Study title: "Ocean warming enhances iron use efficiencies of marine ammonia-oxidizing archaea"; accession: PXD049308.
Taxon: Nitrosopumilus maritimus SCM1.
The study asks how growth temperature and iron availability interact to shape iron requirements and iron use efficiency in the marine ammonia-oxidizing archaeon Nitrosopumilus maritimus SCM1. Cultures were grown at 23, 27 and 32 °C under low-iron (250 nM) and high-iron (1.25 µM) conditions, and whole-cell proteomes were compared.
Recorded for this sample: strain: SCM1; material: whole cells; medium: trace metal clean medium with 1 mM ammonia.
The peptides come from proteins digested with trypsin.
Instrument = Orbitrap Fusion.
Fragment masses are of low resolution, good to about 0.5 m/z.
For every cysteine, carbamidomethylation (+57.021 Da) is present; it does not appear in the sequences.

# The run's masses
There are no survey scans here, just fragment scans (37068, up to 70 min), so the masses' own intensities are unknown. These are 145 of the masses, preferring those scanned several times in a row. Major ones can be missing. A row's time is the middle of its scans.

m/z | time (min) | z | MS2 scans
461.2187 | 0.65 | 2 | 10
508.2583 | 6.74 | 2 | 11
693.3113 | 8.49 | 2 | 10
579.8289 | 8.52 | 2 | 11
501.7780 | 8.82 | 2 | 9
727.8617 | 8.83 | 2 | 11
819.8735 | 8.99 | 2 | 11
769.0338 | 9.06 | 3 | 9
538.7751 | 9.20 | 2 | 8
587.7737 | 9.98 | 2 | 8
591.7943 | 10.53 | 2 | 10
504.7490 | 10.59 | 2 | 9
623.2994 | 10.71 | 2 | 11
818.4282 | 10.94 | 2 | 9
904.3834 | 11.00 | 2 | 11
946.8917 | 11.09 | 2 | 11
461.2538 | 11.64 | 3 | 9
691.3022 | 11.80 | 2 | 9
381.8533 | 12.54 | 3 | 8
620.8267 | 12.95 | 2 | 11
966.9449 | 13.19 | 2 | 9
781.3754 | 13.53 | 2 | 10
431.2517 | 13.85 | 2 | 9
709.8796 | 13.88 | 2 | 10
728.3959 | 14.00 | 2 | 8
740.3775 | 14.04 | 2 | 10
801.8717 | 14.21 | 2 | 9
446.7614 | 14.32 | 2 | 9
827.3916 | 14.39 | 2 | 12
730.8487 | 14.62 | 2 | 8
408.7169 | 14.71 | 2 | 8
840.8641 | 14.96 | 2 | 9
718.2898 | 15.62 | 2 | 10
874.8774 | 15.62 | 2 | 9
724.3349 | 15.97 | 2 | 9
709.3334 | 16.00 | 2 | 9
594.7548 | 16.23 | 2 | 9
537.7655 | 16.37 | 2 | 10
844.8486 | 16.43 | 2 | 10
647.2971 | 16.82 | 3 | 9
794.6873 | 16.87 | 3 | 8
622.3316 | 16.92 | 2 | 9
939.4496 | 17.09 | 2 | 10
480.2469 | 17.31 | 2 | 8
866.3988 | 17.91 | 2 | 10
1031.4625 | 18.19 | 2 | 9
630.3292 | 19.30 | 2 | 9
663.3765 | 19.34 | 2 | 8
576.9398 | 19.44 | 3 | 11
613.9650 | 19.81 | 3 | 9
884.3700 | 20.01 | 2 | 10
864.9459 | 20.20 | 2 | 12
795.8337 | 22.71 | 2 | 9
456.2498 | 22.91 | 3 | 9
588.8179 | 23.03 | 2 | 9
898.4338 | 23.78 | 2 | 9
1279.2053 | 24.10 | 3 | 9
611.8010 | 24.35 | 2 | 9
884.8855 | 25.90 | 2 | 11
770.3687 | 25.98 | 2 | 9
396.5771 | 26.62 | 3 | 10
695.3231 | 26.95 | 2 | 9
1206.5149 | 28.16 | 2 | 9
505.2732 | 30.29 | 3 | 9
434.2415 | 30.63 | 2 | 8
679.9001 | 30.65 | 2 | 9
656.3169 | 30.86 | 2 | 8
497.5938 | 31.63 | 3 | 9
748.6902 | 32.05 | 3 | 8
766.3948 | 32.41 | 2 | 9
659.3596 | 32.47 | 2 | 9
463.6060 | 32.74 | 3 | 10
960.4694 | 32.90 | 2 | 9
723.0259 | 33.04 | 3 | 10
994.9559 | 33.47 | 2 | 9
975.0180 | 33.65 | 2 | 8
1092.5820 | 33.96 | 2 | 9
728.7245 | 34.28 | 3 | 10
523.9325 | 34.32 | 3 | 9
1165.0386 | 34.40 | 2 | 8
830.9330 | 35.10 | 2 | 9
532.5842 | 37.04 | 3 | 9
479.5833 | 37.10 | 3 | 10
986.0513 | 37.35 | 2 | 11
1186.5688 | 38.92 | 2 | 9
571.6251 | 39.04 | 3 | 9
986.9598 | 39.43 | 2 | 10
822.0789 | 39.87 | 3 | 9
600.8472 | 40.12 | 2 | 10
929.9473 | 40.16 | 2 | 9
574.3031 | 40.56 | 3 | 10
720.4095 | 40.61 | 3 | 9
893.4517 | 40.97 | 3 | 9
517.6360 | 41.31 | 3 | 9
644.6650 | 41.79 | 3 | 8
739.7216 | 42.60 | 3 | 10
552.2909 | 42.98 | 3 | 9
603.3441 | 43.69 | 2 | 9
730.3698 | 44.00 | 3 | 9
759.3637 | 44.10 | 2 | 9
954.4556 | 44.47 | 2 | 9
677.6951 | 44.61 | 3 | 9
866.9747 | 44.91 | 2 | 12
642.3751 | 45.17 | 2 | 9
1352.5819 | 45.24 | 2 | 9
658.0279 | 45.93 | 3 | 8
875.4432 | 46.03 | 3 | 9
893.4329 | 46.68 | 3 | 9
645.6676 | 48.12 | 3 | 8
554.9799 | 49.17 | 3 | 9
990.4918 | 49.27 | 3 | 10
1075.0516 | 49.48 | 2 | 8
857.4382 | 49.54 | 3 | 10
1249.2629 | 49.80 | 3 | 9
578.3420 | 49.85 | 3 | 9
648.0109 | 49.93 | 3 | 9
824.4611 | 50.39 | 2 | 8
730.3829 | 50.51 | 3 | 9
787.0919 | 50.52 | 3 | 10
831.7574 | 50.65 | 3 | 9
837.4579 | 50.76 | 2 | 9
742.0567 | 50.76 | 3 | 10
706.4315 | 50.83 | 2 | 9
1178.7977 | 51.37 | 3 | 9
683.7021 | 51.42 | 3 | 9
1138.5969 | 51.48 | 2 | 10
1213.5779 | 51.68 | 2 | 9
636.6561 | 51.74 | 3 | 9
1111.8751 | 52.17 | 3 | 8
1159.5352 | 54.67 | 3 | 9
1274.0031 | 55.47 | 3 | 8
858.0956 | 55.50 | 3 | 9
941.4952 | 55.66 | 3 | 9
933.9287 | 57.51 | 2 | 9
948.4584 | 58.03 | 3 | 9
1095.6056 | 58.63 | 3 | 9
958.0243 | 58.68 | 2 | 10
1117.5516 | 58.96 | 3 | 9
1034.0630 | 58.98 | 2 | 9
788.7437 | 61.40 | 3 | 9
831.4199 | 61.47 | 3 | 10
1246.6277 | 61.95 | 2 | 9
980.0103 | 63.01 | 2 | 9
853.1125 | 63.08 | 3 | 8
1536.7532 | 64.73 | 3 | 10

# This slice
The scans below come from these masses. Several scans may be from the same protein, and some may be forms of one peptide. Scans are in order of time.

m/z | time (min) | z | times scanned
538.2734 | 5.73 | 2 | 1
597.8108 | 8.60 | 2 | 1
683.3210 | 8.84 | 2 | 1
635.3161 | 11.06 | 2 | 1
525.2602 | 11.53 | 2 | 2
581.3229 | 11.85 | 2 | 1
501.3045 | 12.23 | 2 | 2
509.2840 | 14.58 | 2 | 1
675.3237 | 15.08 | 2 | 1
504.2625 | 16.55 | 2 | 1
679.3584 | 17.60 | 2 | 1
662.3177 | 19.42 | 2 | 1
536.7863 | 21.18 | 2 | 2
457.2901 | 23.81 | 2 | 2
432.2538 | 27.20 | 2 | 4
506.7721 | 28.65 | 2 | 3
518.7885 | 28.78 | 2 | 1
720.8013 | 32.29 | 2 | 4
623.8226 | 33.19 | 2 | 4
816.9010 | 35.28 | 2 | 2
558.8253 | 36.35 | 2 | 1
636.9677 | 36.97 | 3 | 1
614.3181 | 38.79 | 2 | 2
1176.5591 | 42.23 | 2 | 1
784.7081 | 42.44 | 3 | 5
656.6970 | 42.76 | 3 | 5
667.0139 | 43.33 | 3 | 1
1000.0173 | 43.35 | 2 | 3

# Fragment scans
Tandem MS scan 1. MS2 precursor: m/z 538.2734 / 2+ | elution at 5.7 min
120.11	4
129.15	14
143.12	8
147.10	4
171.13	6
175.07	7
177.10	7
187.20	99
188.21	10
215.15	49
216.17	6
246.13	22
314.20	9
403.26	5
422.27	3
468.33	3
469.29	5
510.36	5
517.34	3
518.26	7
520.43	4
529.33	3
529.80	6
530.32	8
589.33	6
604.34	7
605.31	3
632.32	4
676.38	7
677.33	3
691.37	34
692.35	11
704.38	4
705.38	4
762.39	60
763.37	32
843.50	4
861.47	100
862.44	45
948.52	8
Call: TIVASNEDAR (prob. 0.99)
Ions assigned: 175.07 (y1), 187.20 (a2), 215.15 (b2), 246.13 (y2), 314.20 (b3), 422.27 (y8-H2O 2+), 529.33 (p-H2O 2+), 604.34 (y5), 605.31 (y5 M+1), 691.37 (y6), 692.35 (y6 M+1), 762.39 (y7), 763.37 (y7 M+1), 843.50 (y8-H2O), 861.47 (y8), 862.44 (y8 M+1)

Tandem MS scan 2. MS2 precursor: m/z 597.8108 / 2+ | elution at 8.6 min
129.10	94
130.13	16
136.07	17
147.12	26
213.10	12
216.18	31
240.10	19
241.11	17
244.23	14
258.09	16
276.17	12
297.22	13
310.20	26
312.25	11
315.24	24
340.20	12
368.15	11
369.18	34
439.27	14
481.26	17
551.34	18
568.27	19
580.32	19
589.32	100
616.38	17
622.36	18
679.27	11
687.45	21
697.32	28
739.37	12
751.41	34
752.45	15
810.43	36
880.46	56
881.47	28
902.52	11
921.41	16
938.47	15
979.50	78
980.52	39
Call: SKVEEAATGFR (prob. 0.99)
Ions assigned: 216.18 (b2), 276.17 (y5 2+), 297.22 (b3-H2O), 315.24 (b3), 551.34 (y5), 616.38 (a6), 622.36 (y6), 687.45 (a7), 697.32 (b7-H2O), 751.41 (y7), 752.45 (y7 M+1), 880.46 (y8), 881.47 (y8 M+1), 979.50 (y9), 980.52 (y9 M+1)

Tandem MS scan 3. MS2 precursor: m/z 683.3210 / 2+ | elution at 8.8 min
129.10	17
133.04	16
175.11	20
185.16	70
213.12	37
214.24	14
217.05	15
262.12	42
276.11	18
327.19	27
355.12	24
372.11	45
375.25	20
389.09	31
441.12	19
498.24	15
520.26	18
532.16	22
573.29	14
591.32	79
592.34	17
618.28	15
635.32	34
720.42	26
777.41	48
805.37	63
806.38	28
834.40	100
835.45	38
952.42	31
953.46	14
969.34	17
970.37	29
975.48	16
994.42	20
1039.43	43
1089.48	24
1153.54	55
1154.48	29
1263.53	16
Call: LVNSM(+15.99)GIDDETR (prob. 0.99)
Ions assigned: 175.11 (y1), 185.16 (a2), 213.12 (b2), 276.11 (y2), 327.19 (b3), 520.26 (y4), 618.28 (b6), 635.32 (y5), 805.37 (y7), 806.38 (y7 M+1), 952.42 (y8), 953.46 (y8 M+1), 1039.43 (y9), 1153.54 (y10), 1154.48 (y10 M+1)

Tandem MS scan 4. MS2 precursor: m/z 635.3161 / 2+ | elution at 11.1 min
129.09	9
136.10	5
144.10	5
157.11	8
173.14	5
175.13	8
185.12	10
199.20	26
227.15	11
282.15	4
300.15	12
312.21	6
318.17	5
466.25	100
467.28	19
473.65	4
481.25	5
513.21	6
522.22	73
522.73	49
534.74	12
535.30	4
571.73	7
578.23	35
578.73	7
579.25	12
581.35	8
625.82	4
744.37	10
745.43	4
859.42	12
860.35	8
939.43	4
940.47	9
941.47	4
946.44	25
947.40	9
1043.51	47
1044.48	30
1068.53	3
Call: ILPSDYDPGHR (prob. 0.99)
Ions assigned: 136.10 (imm Y), 157.11 (y1-H2O), 175.13 (y1), 199.20 (a2), 227.15 (b2), 282.15 (y5-H2O 2+), 312.21 (y2), 466.25 (y4), 467.28 (y4 M+1), 473.65 (y8 2+), 513.21 (y9-H2O 2+), 522.22 (y9 2+), 578.73 (y10 2+), 581.35 (y5), 744.37 (y6), 745.43 (y6 M+1), 859.42 (y7), 860.35 (y7 M+1), 940.47 (b9-H2O), 946.44 (y8), 947.40 (y8 M+1), 1043.51 (y9), 1044.48 (y9 M+1)

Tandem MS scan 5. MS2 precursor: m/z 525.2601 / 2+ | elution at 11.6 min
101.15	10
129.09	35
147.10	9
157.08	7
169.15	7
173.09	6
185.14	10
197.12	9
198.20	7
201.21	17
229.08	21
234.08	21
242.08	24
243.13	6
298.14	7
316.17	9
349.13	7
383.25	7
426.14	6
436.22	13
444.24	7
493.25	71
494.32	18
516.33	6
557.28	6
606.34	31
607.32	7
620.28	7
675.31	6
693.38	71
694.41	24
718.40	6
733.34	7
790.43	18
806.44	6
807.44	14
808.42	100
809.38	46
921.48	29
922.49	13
Call: GALDSLGSDSK (prob. 0.99)
Ions assigned: 101.15 (a2), 129.09 (b2), 147.10 (y1), 234.08 (y2), 242.08 (b3), 349.13 (y3), 426.14 (b5-H2O), 436.22 (y4), 444.24 (b5), 493.25 (y5), 494.32 (y5 M+1), 516.33 (p-H2O 2+), 557.28 (b6), 606.34 (y6), 607.32 (y6 M+1), 675.31 (y7-H2O), 693.38 (y7), 694.41 (y7 M+1), 790.43 (y8-H2O), 808.42 (y8), 809.38 (y8 M+1), 921.48 (y9), 922.49 (y9 M+1)

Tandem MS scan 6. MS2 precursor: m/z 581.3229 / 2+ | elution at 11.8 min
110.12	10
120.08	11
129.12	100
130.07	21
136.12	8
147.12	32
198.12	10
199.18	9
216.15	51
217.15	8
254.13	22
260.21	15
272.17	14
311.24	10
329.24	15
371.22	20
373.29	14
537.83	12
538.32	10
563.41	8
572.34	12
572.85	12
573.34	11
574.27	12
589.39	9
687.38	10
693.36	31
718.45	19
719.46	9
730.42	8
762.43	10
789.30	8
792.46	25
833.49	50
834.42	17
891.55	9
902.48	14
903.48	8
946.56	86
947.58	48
Call: SKLDESEIIK (prob. 0.99)
Ions assigned: 129.12 (y1-H2O), 147.12 (y1), 198.12 (b2-H2O), 216.15 (b2), 260.21 (y2), 311.24 (b3-H2O), 329.24 (b3), 373.29 (y3), 537.83 (y9 2+), 589.39 (y5), 718.45 (y6), 719.46 (y6 M+1), 789.30 (b7), 833.49 (y7), 834.42 (y7 M+1), 902.48 (b8), 903.48 (b8 M+1), 946.56 (y8), 947.58 (y8 M+1)

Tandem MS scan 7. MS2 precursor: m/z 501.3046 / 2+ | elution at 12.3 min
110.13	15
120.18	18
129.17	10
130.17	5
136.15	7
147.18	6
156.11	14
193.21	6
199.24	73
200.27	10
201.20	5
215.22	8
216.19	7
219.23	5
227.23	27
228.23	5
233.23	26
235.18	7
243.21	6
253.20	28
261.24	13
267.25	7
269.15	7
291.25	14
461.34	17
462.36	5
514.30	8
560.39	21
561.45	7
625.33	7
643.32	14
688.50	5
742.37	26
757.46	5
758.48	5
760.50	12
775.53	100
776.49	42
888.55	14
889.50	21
Call: IISQVGLSGK (prob. 0.99)
Ions assigned: 129.17 (y1-H2O), 147.18 (y1), 199.24 (a2), 227.23 (b2), 291.25 (y3), 461.34 (y5), 462.36 (y5 M+1), 560.39 (y6), 561.45 (y6 M+1), 688.50 (y7), 757.46 (y8-H2O), 775.53 (y8), 776.49 (y8 M+1), 888.55 (y9)

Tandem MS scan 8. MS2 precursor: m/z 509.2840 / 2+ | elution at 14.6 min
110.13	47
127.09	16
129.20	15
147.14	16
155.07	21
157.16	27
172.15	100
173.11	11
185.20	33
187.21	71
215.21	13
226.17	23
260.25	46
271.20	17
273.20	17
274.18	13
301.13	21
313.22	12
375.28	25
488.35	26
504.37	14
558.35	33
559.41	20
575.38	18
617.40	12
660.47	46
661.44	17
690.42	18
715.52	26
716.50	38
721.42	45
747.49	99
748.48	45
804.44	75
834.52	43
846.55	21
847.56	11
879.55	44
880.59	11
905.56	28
Call: GNVSTAIDIK (prob. 0.99)
Ions assigned: 129.20 (y1-H2O), 147.14 (y1), 155.07 (b2-NH3), 172.15 (b2), 260.25 (y2), 271.20 (b3), 375.28 (y3), 488.35 (y4), 559.41 (y5), 660.47 (y6), 661.44 (y6 M+1), 747.49 (y7), 748.48 (y7 M+1), 846.55 (y8), 847.56 (y8 M+1)

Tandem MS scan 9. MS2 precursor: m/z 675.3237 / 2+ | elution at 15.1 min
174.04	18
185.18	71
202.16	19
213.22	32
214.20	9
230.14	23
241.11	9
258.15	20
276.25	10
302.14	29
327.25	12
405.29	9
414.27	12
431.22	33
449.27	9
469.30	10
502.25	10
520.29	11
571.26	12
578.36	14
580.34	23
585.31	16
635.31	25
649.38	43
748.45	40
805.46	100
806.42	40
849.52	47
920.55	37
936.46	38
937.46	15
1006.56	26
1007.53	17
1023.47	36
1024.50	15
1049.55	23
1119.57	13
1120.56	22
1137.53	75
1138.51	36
Compared with scan 3, the neutral mass is about 15.99 Da lighter. Recurring here: that scan's b2, b3, y2, y4, y5 and y7. Moved by the same mass: that scan's y8 to 936.46, y9 to 1023.47, y10 to 1137.53.
Call: LVNSMGIDDETR (prob. 0.99)
Ions assigned: 185.18 (a2), 213.22 (b2), 258.15 (y2-H2O), 276.25 (y2), 327.25 (b3), 405.29 (y3), 414.27 (b4), 502.25 (y4-H2O), 520.29 (y4), 585.31 (b6-NH3), 635.31 (y5), 748.45 (y6), 805.46 (y7), 806.42 (y7 M+1), 936.46 (y8), 937.46 (y8 M+1), 1006.56 (y9-NH3), 1007.53 (y9-NH3 M+1), 1023.47 (y9), 1024.50 (y9 M+1), 1119.57 (y10-H2O), 1120.56 (y10-NH3), 1137.53 (y10), 1138.51 (y10 M+1)

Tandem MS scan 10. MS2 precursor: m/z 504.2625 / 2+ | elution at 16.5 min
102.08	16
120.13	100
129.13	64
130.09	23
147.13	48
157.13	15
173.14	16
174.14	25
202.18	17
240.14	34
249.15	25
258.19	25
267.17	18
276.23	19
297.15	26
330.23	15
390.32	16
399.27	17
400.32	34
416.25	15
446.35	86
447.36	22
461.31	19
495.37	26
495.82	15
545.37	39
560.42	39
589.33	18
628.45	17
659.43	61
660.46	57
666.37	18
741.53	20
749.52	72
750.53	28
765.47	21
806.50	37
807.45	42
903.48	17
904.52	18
Call: NSFVNGLEK (prob. 0.99)
Ions assigned: 120.13 (imm F), 129.13 (y1-H2O), 147.13 (y1), 174.14 (a2), 202.18 (b2), 258.19 (y2-H2O), 276.23 (y2), 330.23 (y6 2+), 446.35 (y4), 447.36 (y4 M+1), 495.37 (p-H2O 2+), 560.42 (y5), 659.43 (y6), 806.50 (y7)

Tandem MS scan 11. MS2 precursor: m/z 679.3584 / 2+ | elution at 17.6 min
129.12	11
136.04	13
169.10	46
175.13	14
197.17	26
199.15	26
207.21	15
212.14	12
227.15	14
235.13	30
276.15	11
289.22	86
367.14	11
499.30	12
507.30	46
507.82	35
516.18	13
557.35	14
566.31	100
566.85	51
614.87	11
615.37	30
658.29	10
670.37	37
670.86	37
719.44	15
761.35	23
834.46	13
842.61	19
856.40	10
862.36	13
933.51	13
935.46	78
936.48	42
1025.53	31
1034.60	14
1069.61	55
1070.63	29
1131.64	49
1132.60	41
Call: ERDDVILIDNR (prob. 0.90); else EDRDVILIDNR (prob. 0.10)
The order of two neighbouring residues is in doubt.
Ions assigned (first sequence): 175.13 (y1), 289.22 (y2), 499.30 (b4-NH3 or y4-H2O), 516.18 (b4), 614.87 (y10 2+), 615.37 (b5), 670.37 (p-H2O 2+), 842.61 (y7), 1069.61 (b9), 1070.63 (b9 M+1)

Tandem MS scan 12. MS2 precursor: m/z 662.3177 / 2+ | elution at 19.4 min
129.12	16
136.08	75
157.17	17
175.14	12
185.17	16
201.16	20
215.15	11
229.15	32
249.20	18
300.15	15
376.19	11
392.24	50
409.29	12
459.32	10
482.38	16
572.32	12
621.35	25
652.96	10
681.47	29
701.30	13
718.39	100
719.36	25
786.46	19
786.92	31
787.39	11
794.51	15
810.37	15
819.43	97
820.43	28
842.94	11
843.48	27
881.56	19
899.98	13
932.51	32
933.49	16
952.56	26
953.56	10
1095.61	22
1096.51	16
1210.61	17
Call: IDYITPNMNDK (prob. 0.99)
Ions assigned: 129.12 (y1-H2O), 136.08 (imm Y), 201.16 (a2), 229.15 (b2), 376.19 (y3), 392.24 (b3), 621.35 (y5), 701.30 (y6-NH3), 718.39 (y6), 719.36 (y6 M+1), 819.43 (y7), 820.43 (y7 M+1), 932.51 (y8), 933.49 (y8 M+1), 1095.61 (y9), 1096.51 (y9 M+1), 1210.61 (y10)

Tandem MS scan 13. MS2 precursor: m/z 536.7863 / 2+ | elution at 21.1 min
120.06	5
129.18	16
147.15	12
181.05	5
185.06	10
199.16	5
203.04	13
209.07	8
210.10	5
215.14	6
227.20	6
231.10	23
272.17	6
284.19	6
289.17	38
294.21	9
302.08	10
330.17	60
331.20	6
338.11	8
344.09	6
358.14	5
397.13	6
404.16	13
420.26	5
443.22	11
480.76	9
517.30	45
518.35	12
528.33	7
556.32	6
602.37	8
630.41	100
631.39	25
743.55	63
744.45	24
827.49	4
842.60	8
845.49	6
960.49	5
Compared with scan 11, this peptide measures about 285.14 Da lighter. The peaks in common include scan 11's y2 and y7. Shifted by that mass: that scan's b4 to 231.10 (b2 here), b5 to 330.17 (b3 here).
Call: DDVILIDNR (prob. 0.99)
Ions assigned: 203.04 (a2), 231.10 (b2), 272.17 (y2-NH3), 289.17 (y2), 302.08 (a3), 330.17 (b3), 404.16 (y3), 443.22 (b4), 517.30 (y4), 518.35 (y4 M+1), 556.32 (b5), 630.41 (y5), 631.39 (y5 M+1), 743.55 (y6), 744.45 (y6 M+1), 842.60 (y7)

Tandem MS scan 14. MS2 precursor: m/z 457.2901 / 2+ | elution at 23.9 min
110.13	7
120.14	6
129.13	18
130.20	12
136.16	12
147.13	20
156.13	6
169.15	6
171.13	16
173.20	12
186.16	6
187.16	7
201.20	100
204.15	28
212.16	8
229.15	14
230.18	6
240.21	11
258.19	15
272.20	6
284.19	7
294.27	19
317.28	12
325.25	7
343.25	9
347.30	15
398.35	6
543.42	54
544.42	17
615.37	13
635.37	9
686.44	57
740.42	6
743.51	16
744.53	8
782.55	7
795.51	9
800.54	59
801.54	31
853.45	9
Call: IGSLPVSLK (prob. 0.99)
Ions assigned: 129.13 (y1-H2O), 147.13 (y1), 171.13 (b2), 240.21 (b3-H2O), 258.19 (b3), 272.20 (y5 2+), 343.25 (a4), 347.30 (y3), 543.42 (y5), 544.42 (y5 M+1), 743.51 (y7), 744.53 (y7 M+1), 782.55 (y8-H2O), 800.54 (y8), 801.54 (y8 M+1)

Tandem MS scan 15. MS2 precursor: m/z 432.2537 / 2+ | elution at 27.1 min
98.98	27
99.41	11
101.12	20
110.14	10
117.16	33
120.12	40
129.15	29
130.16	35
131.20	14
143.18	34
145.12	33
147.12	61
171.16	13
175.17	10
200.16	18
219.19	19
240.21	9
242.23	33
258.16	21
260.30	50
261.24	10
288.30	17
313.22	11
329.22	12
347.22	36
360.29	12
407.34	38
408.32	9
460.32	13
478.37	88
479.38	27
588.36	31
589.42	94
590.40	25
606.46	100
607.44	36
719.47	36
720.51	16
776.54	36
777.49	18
Call: SGLQAFLK (prob. 0.99)
Ions assigned: 117.16 (a2), 120.12 (imm F), 129.15 (y1-H2O), 145.12 (b2), 147.12 (y1), 240.21 (b3-H2O), 242.23 (y2-H2O), 258.16 (b3), 260.30 (y2), 360.29 (y6 2+), 407.34 (y3), 408.32 (y3 M+1), 460.32 (y4-H2O), 478.37 (y4), 479.38 (y4 M+1), 606.46 (y5), 607.44 (y5 M+1), 719.47 (y6), 720.51 (y6 M+1), 776.54 (y7), 777.49 (y7 M+1)

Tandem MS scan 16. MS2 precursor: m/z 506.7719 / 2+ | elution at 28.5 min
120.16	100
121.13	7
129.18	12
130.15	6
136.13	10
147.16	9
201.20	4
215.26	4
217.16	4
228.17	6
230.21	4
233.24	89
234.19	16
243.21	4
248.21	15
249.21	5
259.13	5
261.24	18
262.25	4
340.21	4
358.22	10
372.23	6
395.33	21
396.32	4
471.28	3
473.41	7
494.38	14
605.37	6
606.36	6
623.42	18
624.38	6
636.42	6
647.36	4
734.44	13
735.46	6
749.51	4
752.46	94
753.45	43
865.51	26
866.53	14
Call: FLEEVFTK (prob. 0.99)
Ions assigned: 129.18 (y1-H2O), 147.16 (y1), 230.21 (y2-H2O), 233.24 (a2), 243.21 (b2-H2O), 248.21 (y2), 261.24 (b2), 372.23 (b3-H2O), 395.33 (y3), 396.32 (y3 M+1), 494.38 (y4), 605.37 (y5-H2O), 623.42 (y5), 624.38 (y5 M+1), 734.44 (y6-H2O), 752.46 (y6), 753.45 (y6 M+1), 865.51 (y7), 866.53 (b7)

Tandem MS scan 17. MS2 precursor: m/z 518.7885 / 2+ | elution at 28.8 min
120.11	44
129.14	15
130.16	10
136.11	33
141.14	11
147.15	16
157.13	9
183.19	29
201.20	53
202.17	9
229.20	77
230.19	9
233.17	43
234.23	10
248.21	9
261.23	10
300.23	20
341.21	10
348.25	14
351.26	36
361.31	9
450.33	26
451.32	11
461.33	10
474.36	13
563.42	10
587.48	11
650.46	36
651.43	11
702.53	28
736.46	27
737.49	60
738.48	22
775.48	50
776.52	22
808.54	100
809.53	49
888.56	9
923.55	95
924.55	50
Call: LDASSIVGFK (prob. 0.99)
Ions assigned: 120.11 (imm F), 129.14 (y1-H2O), 147.15 (y1), 201.20 (a2), 229.20 (b2), 300.23 (b3), 351.26 (y3), 450.33 (y4), 474.36 (b5), 563.42 (y5), 587.48 (b6), 650.46 (y6), 651.43 (y6 M+1), 737.49 (y7), 738.48 (y7 M+1), 808.54 (y8), 809.53 (y8 M+1), 923.55 (y9), 924.55 (y9 M+1)

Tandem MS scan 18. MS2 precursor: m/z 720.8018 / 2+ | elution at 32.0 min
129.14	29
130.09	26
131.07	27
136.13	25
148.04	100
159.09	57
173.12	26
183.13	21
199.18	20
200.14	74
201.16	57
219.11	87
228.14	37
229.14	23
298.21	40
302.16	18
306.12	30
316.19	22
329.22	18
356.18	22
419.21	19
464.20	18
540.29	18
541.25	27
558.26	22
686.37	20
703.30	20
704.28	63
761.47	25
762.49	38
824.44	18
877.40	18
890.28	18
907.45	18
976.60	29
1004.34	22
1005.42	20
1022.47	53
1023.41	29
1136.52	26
Call: QEDANYWDLSAE (prob. 0.99)
Ions assigned: 131.07 (y1-NH3), 136.13 (imm Y), 148.04 (y1), 159.09 (imm W), 219.11 (y2), 306.12 (y3), 356.18 (b3-NH3), 419.21 (y4), 540.29 (b5-H2O), 541.25 (b5-NH3), 558.26 (b5), 703.30 (b6-H2O), 704.28 (b6-NH3), 890.28 (b7-NH3), 907.45 (b7), 1004.34 (b8-H2O), 1022.47 (b8), 1023.41 (b8 M+1)

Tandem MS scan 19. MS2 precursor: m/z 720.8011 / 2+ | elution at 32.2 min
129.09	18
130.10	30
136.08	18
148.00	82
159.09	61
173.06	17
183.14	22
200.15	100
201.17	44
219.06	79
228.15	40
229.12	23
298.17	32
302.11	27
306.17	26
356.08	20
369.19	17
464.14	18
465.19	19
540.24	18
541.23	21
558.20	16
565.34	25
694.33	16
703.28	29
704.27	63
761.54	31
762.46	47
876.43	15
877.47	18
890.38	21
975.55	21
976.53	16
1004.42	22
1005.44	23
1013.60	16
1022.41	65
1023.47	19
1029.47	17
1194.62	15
The same precursor as scan 18 and at about the same time. The peaks in common include that scan's b5, b8, y1, y2 and y3.
Call: QEDANYWDLSAE (prob. 0.90)
Ions assigned: 130.10 (y1-H2O), 136.08 (imm Y), 148.00 (y1), 159.09 (imm W), 219.06 (y2), 306.17 (y3), 356.08 (b3-NH3), 540.24 (b5-H2O), 541.23 (b5-NH3), 558.20 (b5), 703.28 (b6-H2O), 704.27 (b6-NH3), 890.38 (b7-NH3), 1004.42 (b8-H2O), 1005.44 (b8-NH3), 1022.41 (b8), 1023.47 (b8 M+1)

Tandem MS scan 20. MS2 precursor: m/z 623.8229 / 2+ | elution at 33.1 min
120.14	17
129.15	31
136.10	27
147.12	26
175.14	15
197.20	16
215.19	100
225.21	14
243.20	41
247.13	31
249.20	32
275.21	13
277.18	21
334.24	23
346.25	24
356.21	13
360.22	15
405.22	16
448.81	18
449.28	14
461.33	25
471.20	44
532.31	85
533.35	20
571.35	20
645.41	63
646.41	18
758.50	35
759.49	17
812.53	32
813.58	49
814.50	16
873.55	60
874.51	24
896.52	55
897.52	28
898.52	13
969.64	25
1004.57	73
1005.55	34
Call: EIMDLIADAQK (prob. 0.99)
Ions assigned: 129.15 (y1-H2O), 147.12 (y1), 215.19 (a2), 225.21 (b2-H2O), 243.20 (b2), 275.21 (y2), 346.25 (y3 or a3), 356.21 (b3-H2O), 461.33 (y4), 471.20 (b4-H2O), 532.31 (y5), 533.35 (y5 M+1), 645.41 (y6), 646.41 (y6 M+1), 758.50 (y7), 759.49 (y7 M+1), 873.55 (y8), 874.51 (y8 M+1), 1004.57 (y9), 1005.55 (y9 M+1)

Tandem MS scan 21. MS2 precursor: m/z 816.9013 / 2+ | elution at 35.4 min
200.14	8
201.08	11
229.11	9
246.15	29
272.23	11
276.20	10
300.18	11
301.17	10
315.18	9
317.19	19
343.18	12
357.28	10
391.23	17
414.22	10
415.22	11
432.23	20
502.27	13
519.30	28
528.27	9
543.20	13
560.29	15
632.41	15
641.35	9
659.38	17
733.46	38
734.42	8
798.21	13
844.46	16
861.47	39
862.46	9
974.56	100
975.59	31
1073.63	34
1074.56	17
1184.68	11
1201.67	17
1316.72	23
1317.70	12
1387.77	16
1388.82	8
Call: MNADQVLQTIQDEK (prob. 0.99)
Ions assigned: 229.11 (b2-NH3), 246.15 (b2), 276.20 (y2), 300.18 (b3-NH3), 317.19 (b3), 391.23 (y3), 414.22 (b4-H2O), 415.22 (b4-NH3), 432.23 (b4), 502.27 (y4-NH3), 519.30 (y4), 543.20 (b5-NH3), 560.29 (b5), 632.41 (y5), 641.35 (b6-H2O), 659.38 (b6), 733.46 (y6), 734.42 (y6 M+1), 844.46 (y7-NH3), 861.47 (y7), 862.46 (y7 M+1), 974.56 (y8), 975.59 (y8 M+1), 1073.63 (y9), 1074.56 (y9 M+1), 1184.68 (y10-NH3), 1201.67 (y10), 1316.72 (y11), 1317.70 (y11 M+1), 1387.77 (y12), 1388.82 (y12 M+1)

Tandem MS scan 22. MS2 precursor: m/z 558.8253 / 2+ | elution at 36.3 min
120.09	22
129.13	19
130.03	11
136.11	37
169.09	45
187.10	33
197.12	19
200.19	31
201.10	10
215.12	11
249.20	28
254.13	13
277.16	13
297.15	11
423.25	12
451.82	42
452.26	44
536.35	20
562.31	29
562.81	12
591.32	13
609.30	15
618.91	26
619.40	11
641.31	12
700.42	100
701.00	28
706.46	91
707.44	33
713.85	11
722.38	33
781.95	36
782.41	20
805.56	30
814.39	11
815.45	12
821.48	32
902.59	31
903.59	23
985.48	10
Call: DVPVGIITFR (prob. 0.99)
Ions assigned: 120.09 (imm F), 187.10 (a2), 197.12 (b2-H2O), 215.12 (b2), 423.25 (y3), 452.26 (y8 2+), 536.35 (y4), 706.46 (y6), 707.44 (y6 M+1), 805.56 (y7), 902.59 (y8)

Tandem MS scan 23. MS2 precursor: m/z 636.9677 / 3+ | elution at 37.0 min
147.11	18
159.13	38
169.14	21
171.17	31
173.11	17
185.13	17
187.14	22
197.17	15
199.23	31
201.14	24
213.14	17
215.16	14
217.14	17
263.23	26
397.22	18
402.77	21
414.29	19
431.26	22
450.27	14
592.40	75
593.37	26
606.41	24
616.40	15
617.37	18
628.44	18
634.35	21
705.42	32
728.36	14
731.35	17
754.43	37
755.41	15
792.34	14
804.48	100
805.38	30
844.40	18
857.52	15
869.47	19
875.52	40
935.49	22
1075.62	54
Call: SVNNSDMILMPDPNSFK (prob. 0.90)
Ions assigned: 147.11 (y1), 159.13 (a2), 169.14 (b2-H2O), 187.14 (b2), 397.22 (b4-H2O), 402.77 (y7 2+), 431.26 (b8 2+), 592.40 (y5), 593.37 (y5 M+1), 617.37 (b6), 731.35 (b7-NH3), 804.48 (y7), 805.38 (y7 M+1), 844.40 (b8-NH3), 935.49 (y8)

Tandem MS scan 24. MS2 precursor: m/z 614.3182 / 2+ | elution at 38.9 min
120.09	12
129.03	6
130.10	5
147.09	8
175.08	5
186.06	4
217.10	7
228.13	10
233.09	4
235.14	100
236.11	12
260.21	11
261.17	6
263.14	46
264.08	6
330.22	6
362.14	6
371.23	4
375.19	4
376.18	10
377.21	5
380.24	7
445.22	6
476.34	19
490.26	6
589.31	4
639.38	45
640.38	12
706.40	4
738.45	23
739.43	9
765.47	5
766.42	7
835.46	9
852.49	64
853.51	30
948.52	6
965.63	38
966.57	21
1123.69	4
Call: DFLNVYSELK (prob. 0.99)
Ions assigned: 120.09 (imm F), 147.09 (y1), 235.14 (a2), 260.21 (y2), 263.14 (b2), 371.23 (y3-H2O), 376.18 (b3), 476.34 (y4), 490.26 (b4), 589.31 (b5), 639.38 (y5), 640.38 (y5 M+1), 738.45 (y6), 739.43 (y6 M+1), 835.46 (y7-NH3), 852.49 (y7), 853.51 (y7 M+1), 948.52 (y8-NH3), 965.63 (y8), 966.57 (y8 M+1)

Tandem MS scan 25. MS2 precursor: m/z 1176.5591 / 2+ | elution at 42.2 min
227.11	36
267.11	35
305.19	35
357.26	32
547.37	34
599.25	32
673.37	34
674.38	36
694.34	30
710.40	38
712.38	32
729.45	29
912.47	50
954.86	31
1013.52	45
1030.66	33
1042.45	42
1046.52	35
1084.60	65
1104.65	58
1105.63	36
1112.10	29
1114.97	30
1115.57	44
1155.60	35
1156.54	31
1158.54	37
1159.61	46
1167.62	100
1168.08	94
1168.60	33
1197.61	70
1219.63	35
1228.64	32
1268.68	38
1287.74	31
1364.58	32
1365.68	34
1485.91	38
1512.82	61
Call: EHSMNLQSDILATSDYLESAK (prob. 0.99)
Ions assigned: 267.11 (b2), 305.19 (y3), 547.37 (y5), 599.25 (b5), 694.34 (b6-H2O), 710.40 (y6), 712.38 (b6), 912.47 (y8), 1013.52 (y9), 1042.45 (b9), 1084.60 (y10), 1112.10 (y20 2+), 1155.60 (b10), 1156.54 (b10 M+1), 1167.62 (p-H2O 2+), 1197.61 (y11), 1268.68 (b11), 1512.82 (y14)

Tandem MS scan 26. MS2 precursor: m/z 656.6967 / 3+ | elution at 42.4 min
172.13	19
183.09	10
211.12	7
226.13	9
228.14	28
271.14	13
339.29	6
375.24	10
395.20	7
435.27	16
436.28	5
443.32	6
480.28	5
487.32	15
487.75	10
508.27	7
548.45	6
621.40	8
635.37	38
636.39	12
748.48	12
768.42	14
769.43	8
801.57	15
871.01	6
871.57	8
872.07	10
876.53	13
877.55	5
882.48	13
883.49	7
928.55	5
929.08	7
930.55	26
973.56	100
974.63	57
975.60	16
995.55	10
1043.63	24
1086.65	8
Call: LNFLEQHIPGAISLPYR (prob. 0.99)
Ions assigned: 211.12 (b2-NH3), 228.14 (b2), 375.24 (b3), 435.27 (y3), 436.28 (y3 M+1), 487.32 (y9 2+), 548.45 (y4), 635.37 (y5), 636.39 (y5 M+1), 748.48 (y6), 801.57 (y7-H2O), 871.01 (y15 2+), 876.53 (y8), 877.55 (y8 M+1), 882.48 (b7), 883.49 (b7 M+1), 973.56 (y9), 974.63 (y9 M+1), 995.55 (b8), 1086.65 (y10)

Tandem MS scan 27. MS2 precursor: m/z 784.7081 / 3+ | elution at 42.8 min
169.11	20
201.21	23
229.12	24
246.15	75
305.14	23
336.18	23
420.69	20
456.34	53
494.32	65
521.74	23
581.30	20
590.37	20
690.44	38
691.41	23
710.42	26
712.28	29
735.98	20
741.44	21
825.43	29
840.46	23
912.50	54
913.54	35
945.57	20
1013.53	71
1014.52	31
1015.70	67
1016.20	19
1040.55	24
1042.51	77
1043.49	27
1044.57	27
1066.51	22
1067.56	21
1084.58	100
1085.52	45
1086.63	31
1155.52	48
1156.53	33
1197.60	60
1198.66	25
Same neutral mass as scan 25, in a different charge state. The peaks in common include scan 25's b9, b10, y3, y6, y8, y9, y10 and y11.
Call: EHSMNLQSDILATSDYLESAK (prob. 0.99)
Ions assigned: 201.21 (y2-NH3), 305.14 (y3), 336.18 (b3-H2O), 420.69 (b7 2+), 521.74 (b9 2+), 581.30 (b5-H2O), 590.37 (y11-H2O 2+), 710.42 (y6), 712.28 (b6), 825.43 (y7), 840.46 (b7), 912.50 (y8), 913.54 (y8 M+1), 1013.53 (y9), 1014.52 (y9 M+1), 1015.70 (b18-H2O 2+), 1042.51 (b9), 1066.51 (y10-H2O), 1084.58 (y10), 1085.52 (y10 M+1), 1155.52 (b10), 1156.53 (b10 M+1), 1197.60 (y11), 1198.66 (y11 M+1)

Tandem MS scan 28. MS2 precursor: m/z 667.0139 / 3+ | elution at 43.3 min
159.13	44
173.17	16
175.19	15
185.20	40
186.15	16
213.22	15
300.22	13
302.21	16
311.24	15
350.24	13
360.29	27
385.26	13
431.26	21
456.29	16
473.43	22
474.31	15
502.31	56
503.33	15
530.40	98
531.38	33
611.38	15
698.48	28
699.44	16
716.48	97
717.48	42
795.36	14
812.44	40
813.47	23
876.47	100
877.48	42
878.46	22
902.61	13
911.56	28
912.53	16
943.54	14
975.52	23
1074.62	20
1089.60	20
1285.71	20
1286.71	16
Call: LVPGFEAPVNVCWGLANR (prob. 0.99)
Ions assigned: 159.13 (imm W), 175.19 (y1), 185.20 (a2), 213.22 (b2), 360.29 (y3), 473.43 (y4), 530.40 (y5), 531.38 (y5 M+1), 698.48 (y6-H2O), 716.48 (y6), 717.48 (y6 M+1), 876.47 (y7), 877.48 (y7 M+1), 943.54 (y17 2+), 975.52 (y8), 1089.60 (y9), 1285.71 (y11), 1286.71 (y11 M+1)

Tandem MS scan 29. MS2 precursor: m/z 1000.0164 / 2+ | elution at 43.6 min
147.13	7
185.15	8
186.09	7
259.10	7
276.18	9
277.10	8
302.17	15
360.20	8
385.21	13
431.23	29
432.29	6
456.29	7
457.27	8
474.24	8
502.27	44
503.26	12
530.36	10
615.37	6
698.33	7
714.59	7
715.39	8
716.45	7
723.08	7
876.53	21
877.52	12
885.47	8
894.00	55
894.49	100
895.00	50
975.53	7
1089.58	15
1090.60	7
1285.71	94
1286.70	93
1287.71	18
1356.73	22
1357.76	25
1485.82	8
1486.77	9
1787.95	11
The same neutral mass as scan 28, at another charge and at about the same time. Recurring here: that scan's y3, y5, y6, y7, y8, y9 and y11.
Call: LVPGFEAPVNVCWGLANR (prob. 0.99)
Ions assigned: 185.15 (a2), 360.20 (y3), 456.29 (y4-NH3), 530.36 (y5), 615.37 (a6), 698.33 (y6-H2O), 714.59 (b7), 716.45 (y6), 876.53 (y7), 877.52 (y7 M+1), 894.00 (y16 2+), 975.53 (y8), 1089.58 (y9), 1090.60 (y9 M+1), 1285.71 (y11), 1286.70 (y11 M+1), 1356.73 (y12), 1485.82 (y13), 1486.77 (y13 M+1)

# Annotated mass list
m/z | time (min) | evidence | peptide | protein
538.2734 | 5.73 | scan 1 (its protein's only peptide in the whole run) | TIVASNEDAR | DSBA oxidoreductase (A9A5L4) (rests on one peptide)
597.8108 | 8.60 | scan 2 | SKVEEAATGFR | thiL
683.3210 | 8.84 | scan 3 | LVNSM(+15.99)GIDDETR | Rhodanese domain protein (A9A487)
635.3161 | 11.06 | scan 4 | ILPSDYDPGHR | Glutamine synthetase (A9A3W7)
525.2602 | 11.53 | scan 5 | GALDSLGSDSK | Glutamine synthetase (A9A3W7)
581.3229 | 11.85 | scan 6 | SKLDESEIIK | thiL
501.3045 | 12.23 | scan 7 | IISQVGLSGK | ABC transporter related (A9A1D5)
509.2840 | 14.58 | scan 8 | GNVSTAIDIK | Glutamine synthetase (A9A3W7)
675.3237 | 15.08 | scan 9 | LVNSMGIDDETR | Rhodanese domain protein (A9A487)
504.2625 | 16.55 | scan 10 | NSFVNGLEK | Glutamine synthetase (A9A3W7)
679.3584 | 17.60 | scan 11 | ERDDVILIDNR | Rhodanese domain protein (A9A487)
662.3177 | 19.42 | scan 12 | IDYITPNMNDK | ABC transporter related (A9A1D5)
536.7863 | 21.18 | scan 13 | DDVILIDNR | Rhodanese domain protein (A9A487)
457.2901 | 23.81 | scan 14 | IGSLPVSLK | Glutamine synthetase (A9A3W7)
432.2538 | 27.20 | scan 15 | SGLQAFLK | Uncharacterized protein (A9A2U2)
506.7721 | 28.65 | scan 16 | FLEEVFTK | Glutamine synthetase (A9A3W7)
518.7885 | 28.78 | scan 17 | LDASSIVGFK | Glutamine synthetase (A9A3W7)
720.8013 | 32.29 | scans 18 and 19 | QEDANYWDLSAE | Rhodanese domain protein (A9A487)
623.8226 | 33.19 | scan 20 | EIMDLIADAQK | ABC transporter related (A9A1D5)
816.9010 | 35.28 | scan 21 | MNADQVLQTIQDEK | Glutamine synthetase (A9A3W7)
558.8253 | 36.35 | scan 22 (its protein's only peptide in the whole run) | DVPVGIITFR | Signal transduction protein with CBS domains (A9A4S3) (rests on one peptide)
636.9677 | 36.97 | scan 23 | SVNNSDMILMPDPNSFK | Glutamine synthetase (A9A3W7)
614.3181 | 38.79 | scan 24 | DFLNVYSELK | Glutamine synthetase (A9A3W7)
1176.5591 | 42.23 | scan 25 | EHSMNLQSDILATSDYLESAK | Rhodanese domain protein (A9A487)
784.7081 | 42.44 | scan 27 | EHSMNLQSDILATSDYLESAK | Rhodanese domain protein (A9A487)
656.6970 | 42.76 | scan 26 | LNFLEQHIPGAISLPYR | Rhodanese domain protein (A9A487)
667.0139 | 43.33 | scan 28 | LVPGFEAPVNVCWGLANR | Glutamine synthetase (A9A3W7)
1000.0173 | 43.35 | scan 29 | LVPGFEAPVNVCWGLANR | Glutamine synthetase (A9A3W7)

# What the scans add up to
- Scans 2 and 6: 2 peptides of Thiamine-monophosphate kinase (thiL, A9A3T2). These scans cover residues 2-11 and 91-101 of its 310 residues.
- Scans 3, 9, 11, 13, 18, 19, 25, 26 and 27: 6 peptides of Rhodanese domain protein (Nmar_0680, A9A487). These scans cover residues 62-73, 128-159, 162-178 and 254-265 of its 265 residues.
- Scans 4, 5, 8, 10, 14, 16, 17, 21, 23, 24, 28 and 29: 11 peptides of Glutamine synthetase (Nmar_1771, A9A3W7). These scans cover residues 1-14, 42-88, 175-184, 333-350 and 422-459 of its 481 residues.
- Scans 7, 12 and 20: 3 peptides of ABC transporter related (Nmar_0874, A9A1D5). These scans cover residues 80-90, 147-156 and 201-211 of its 276 residues.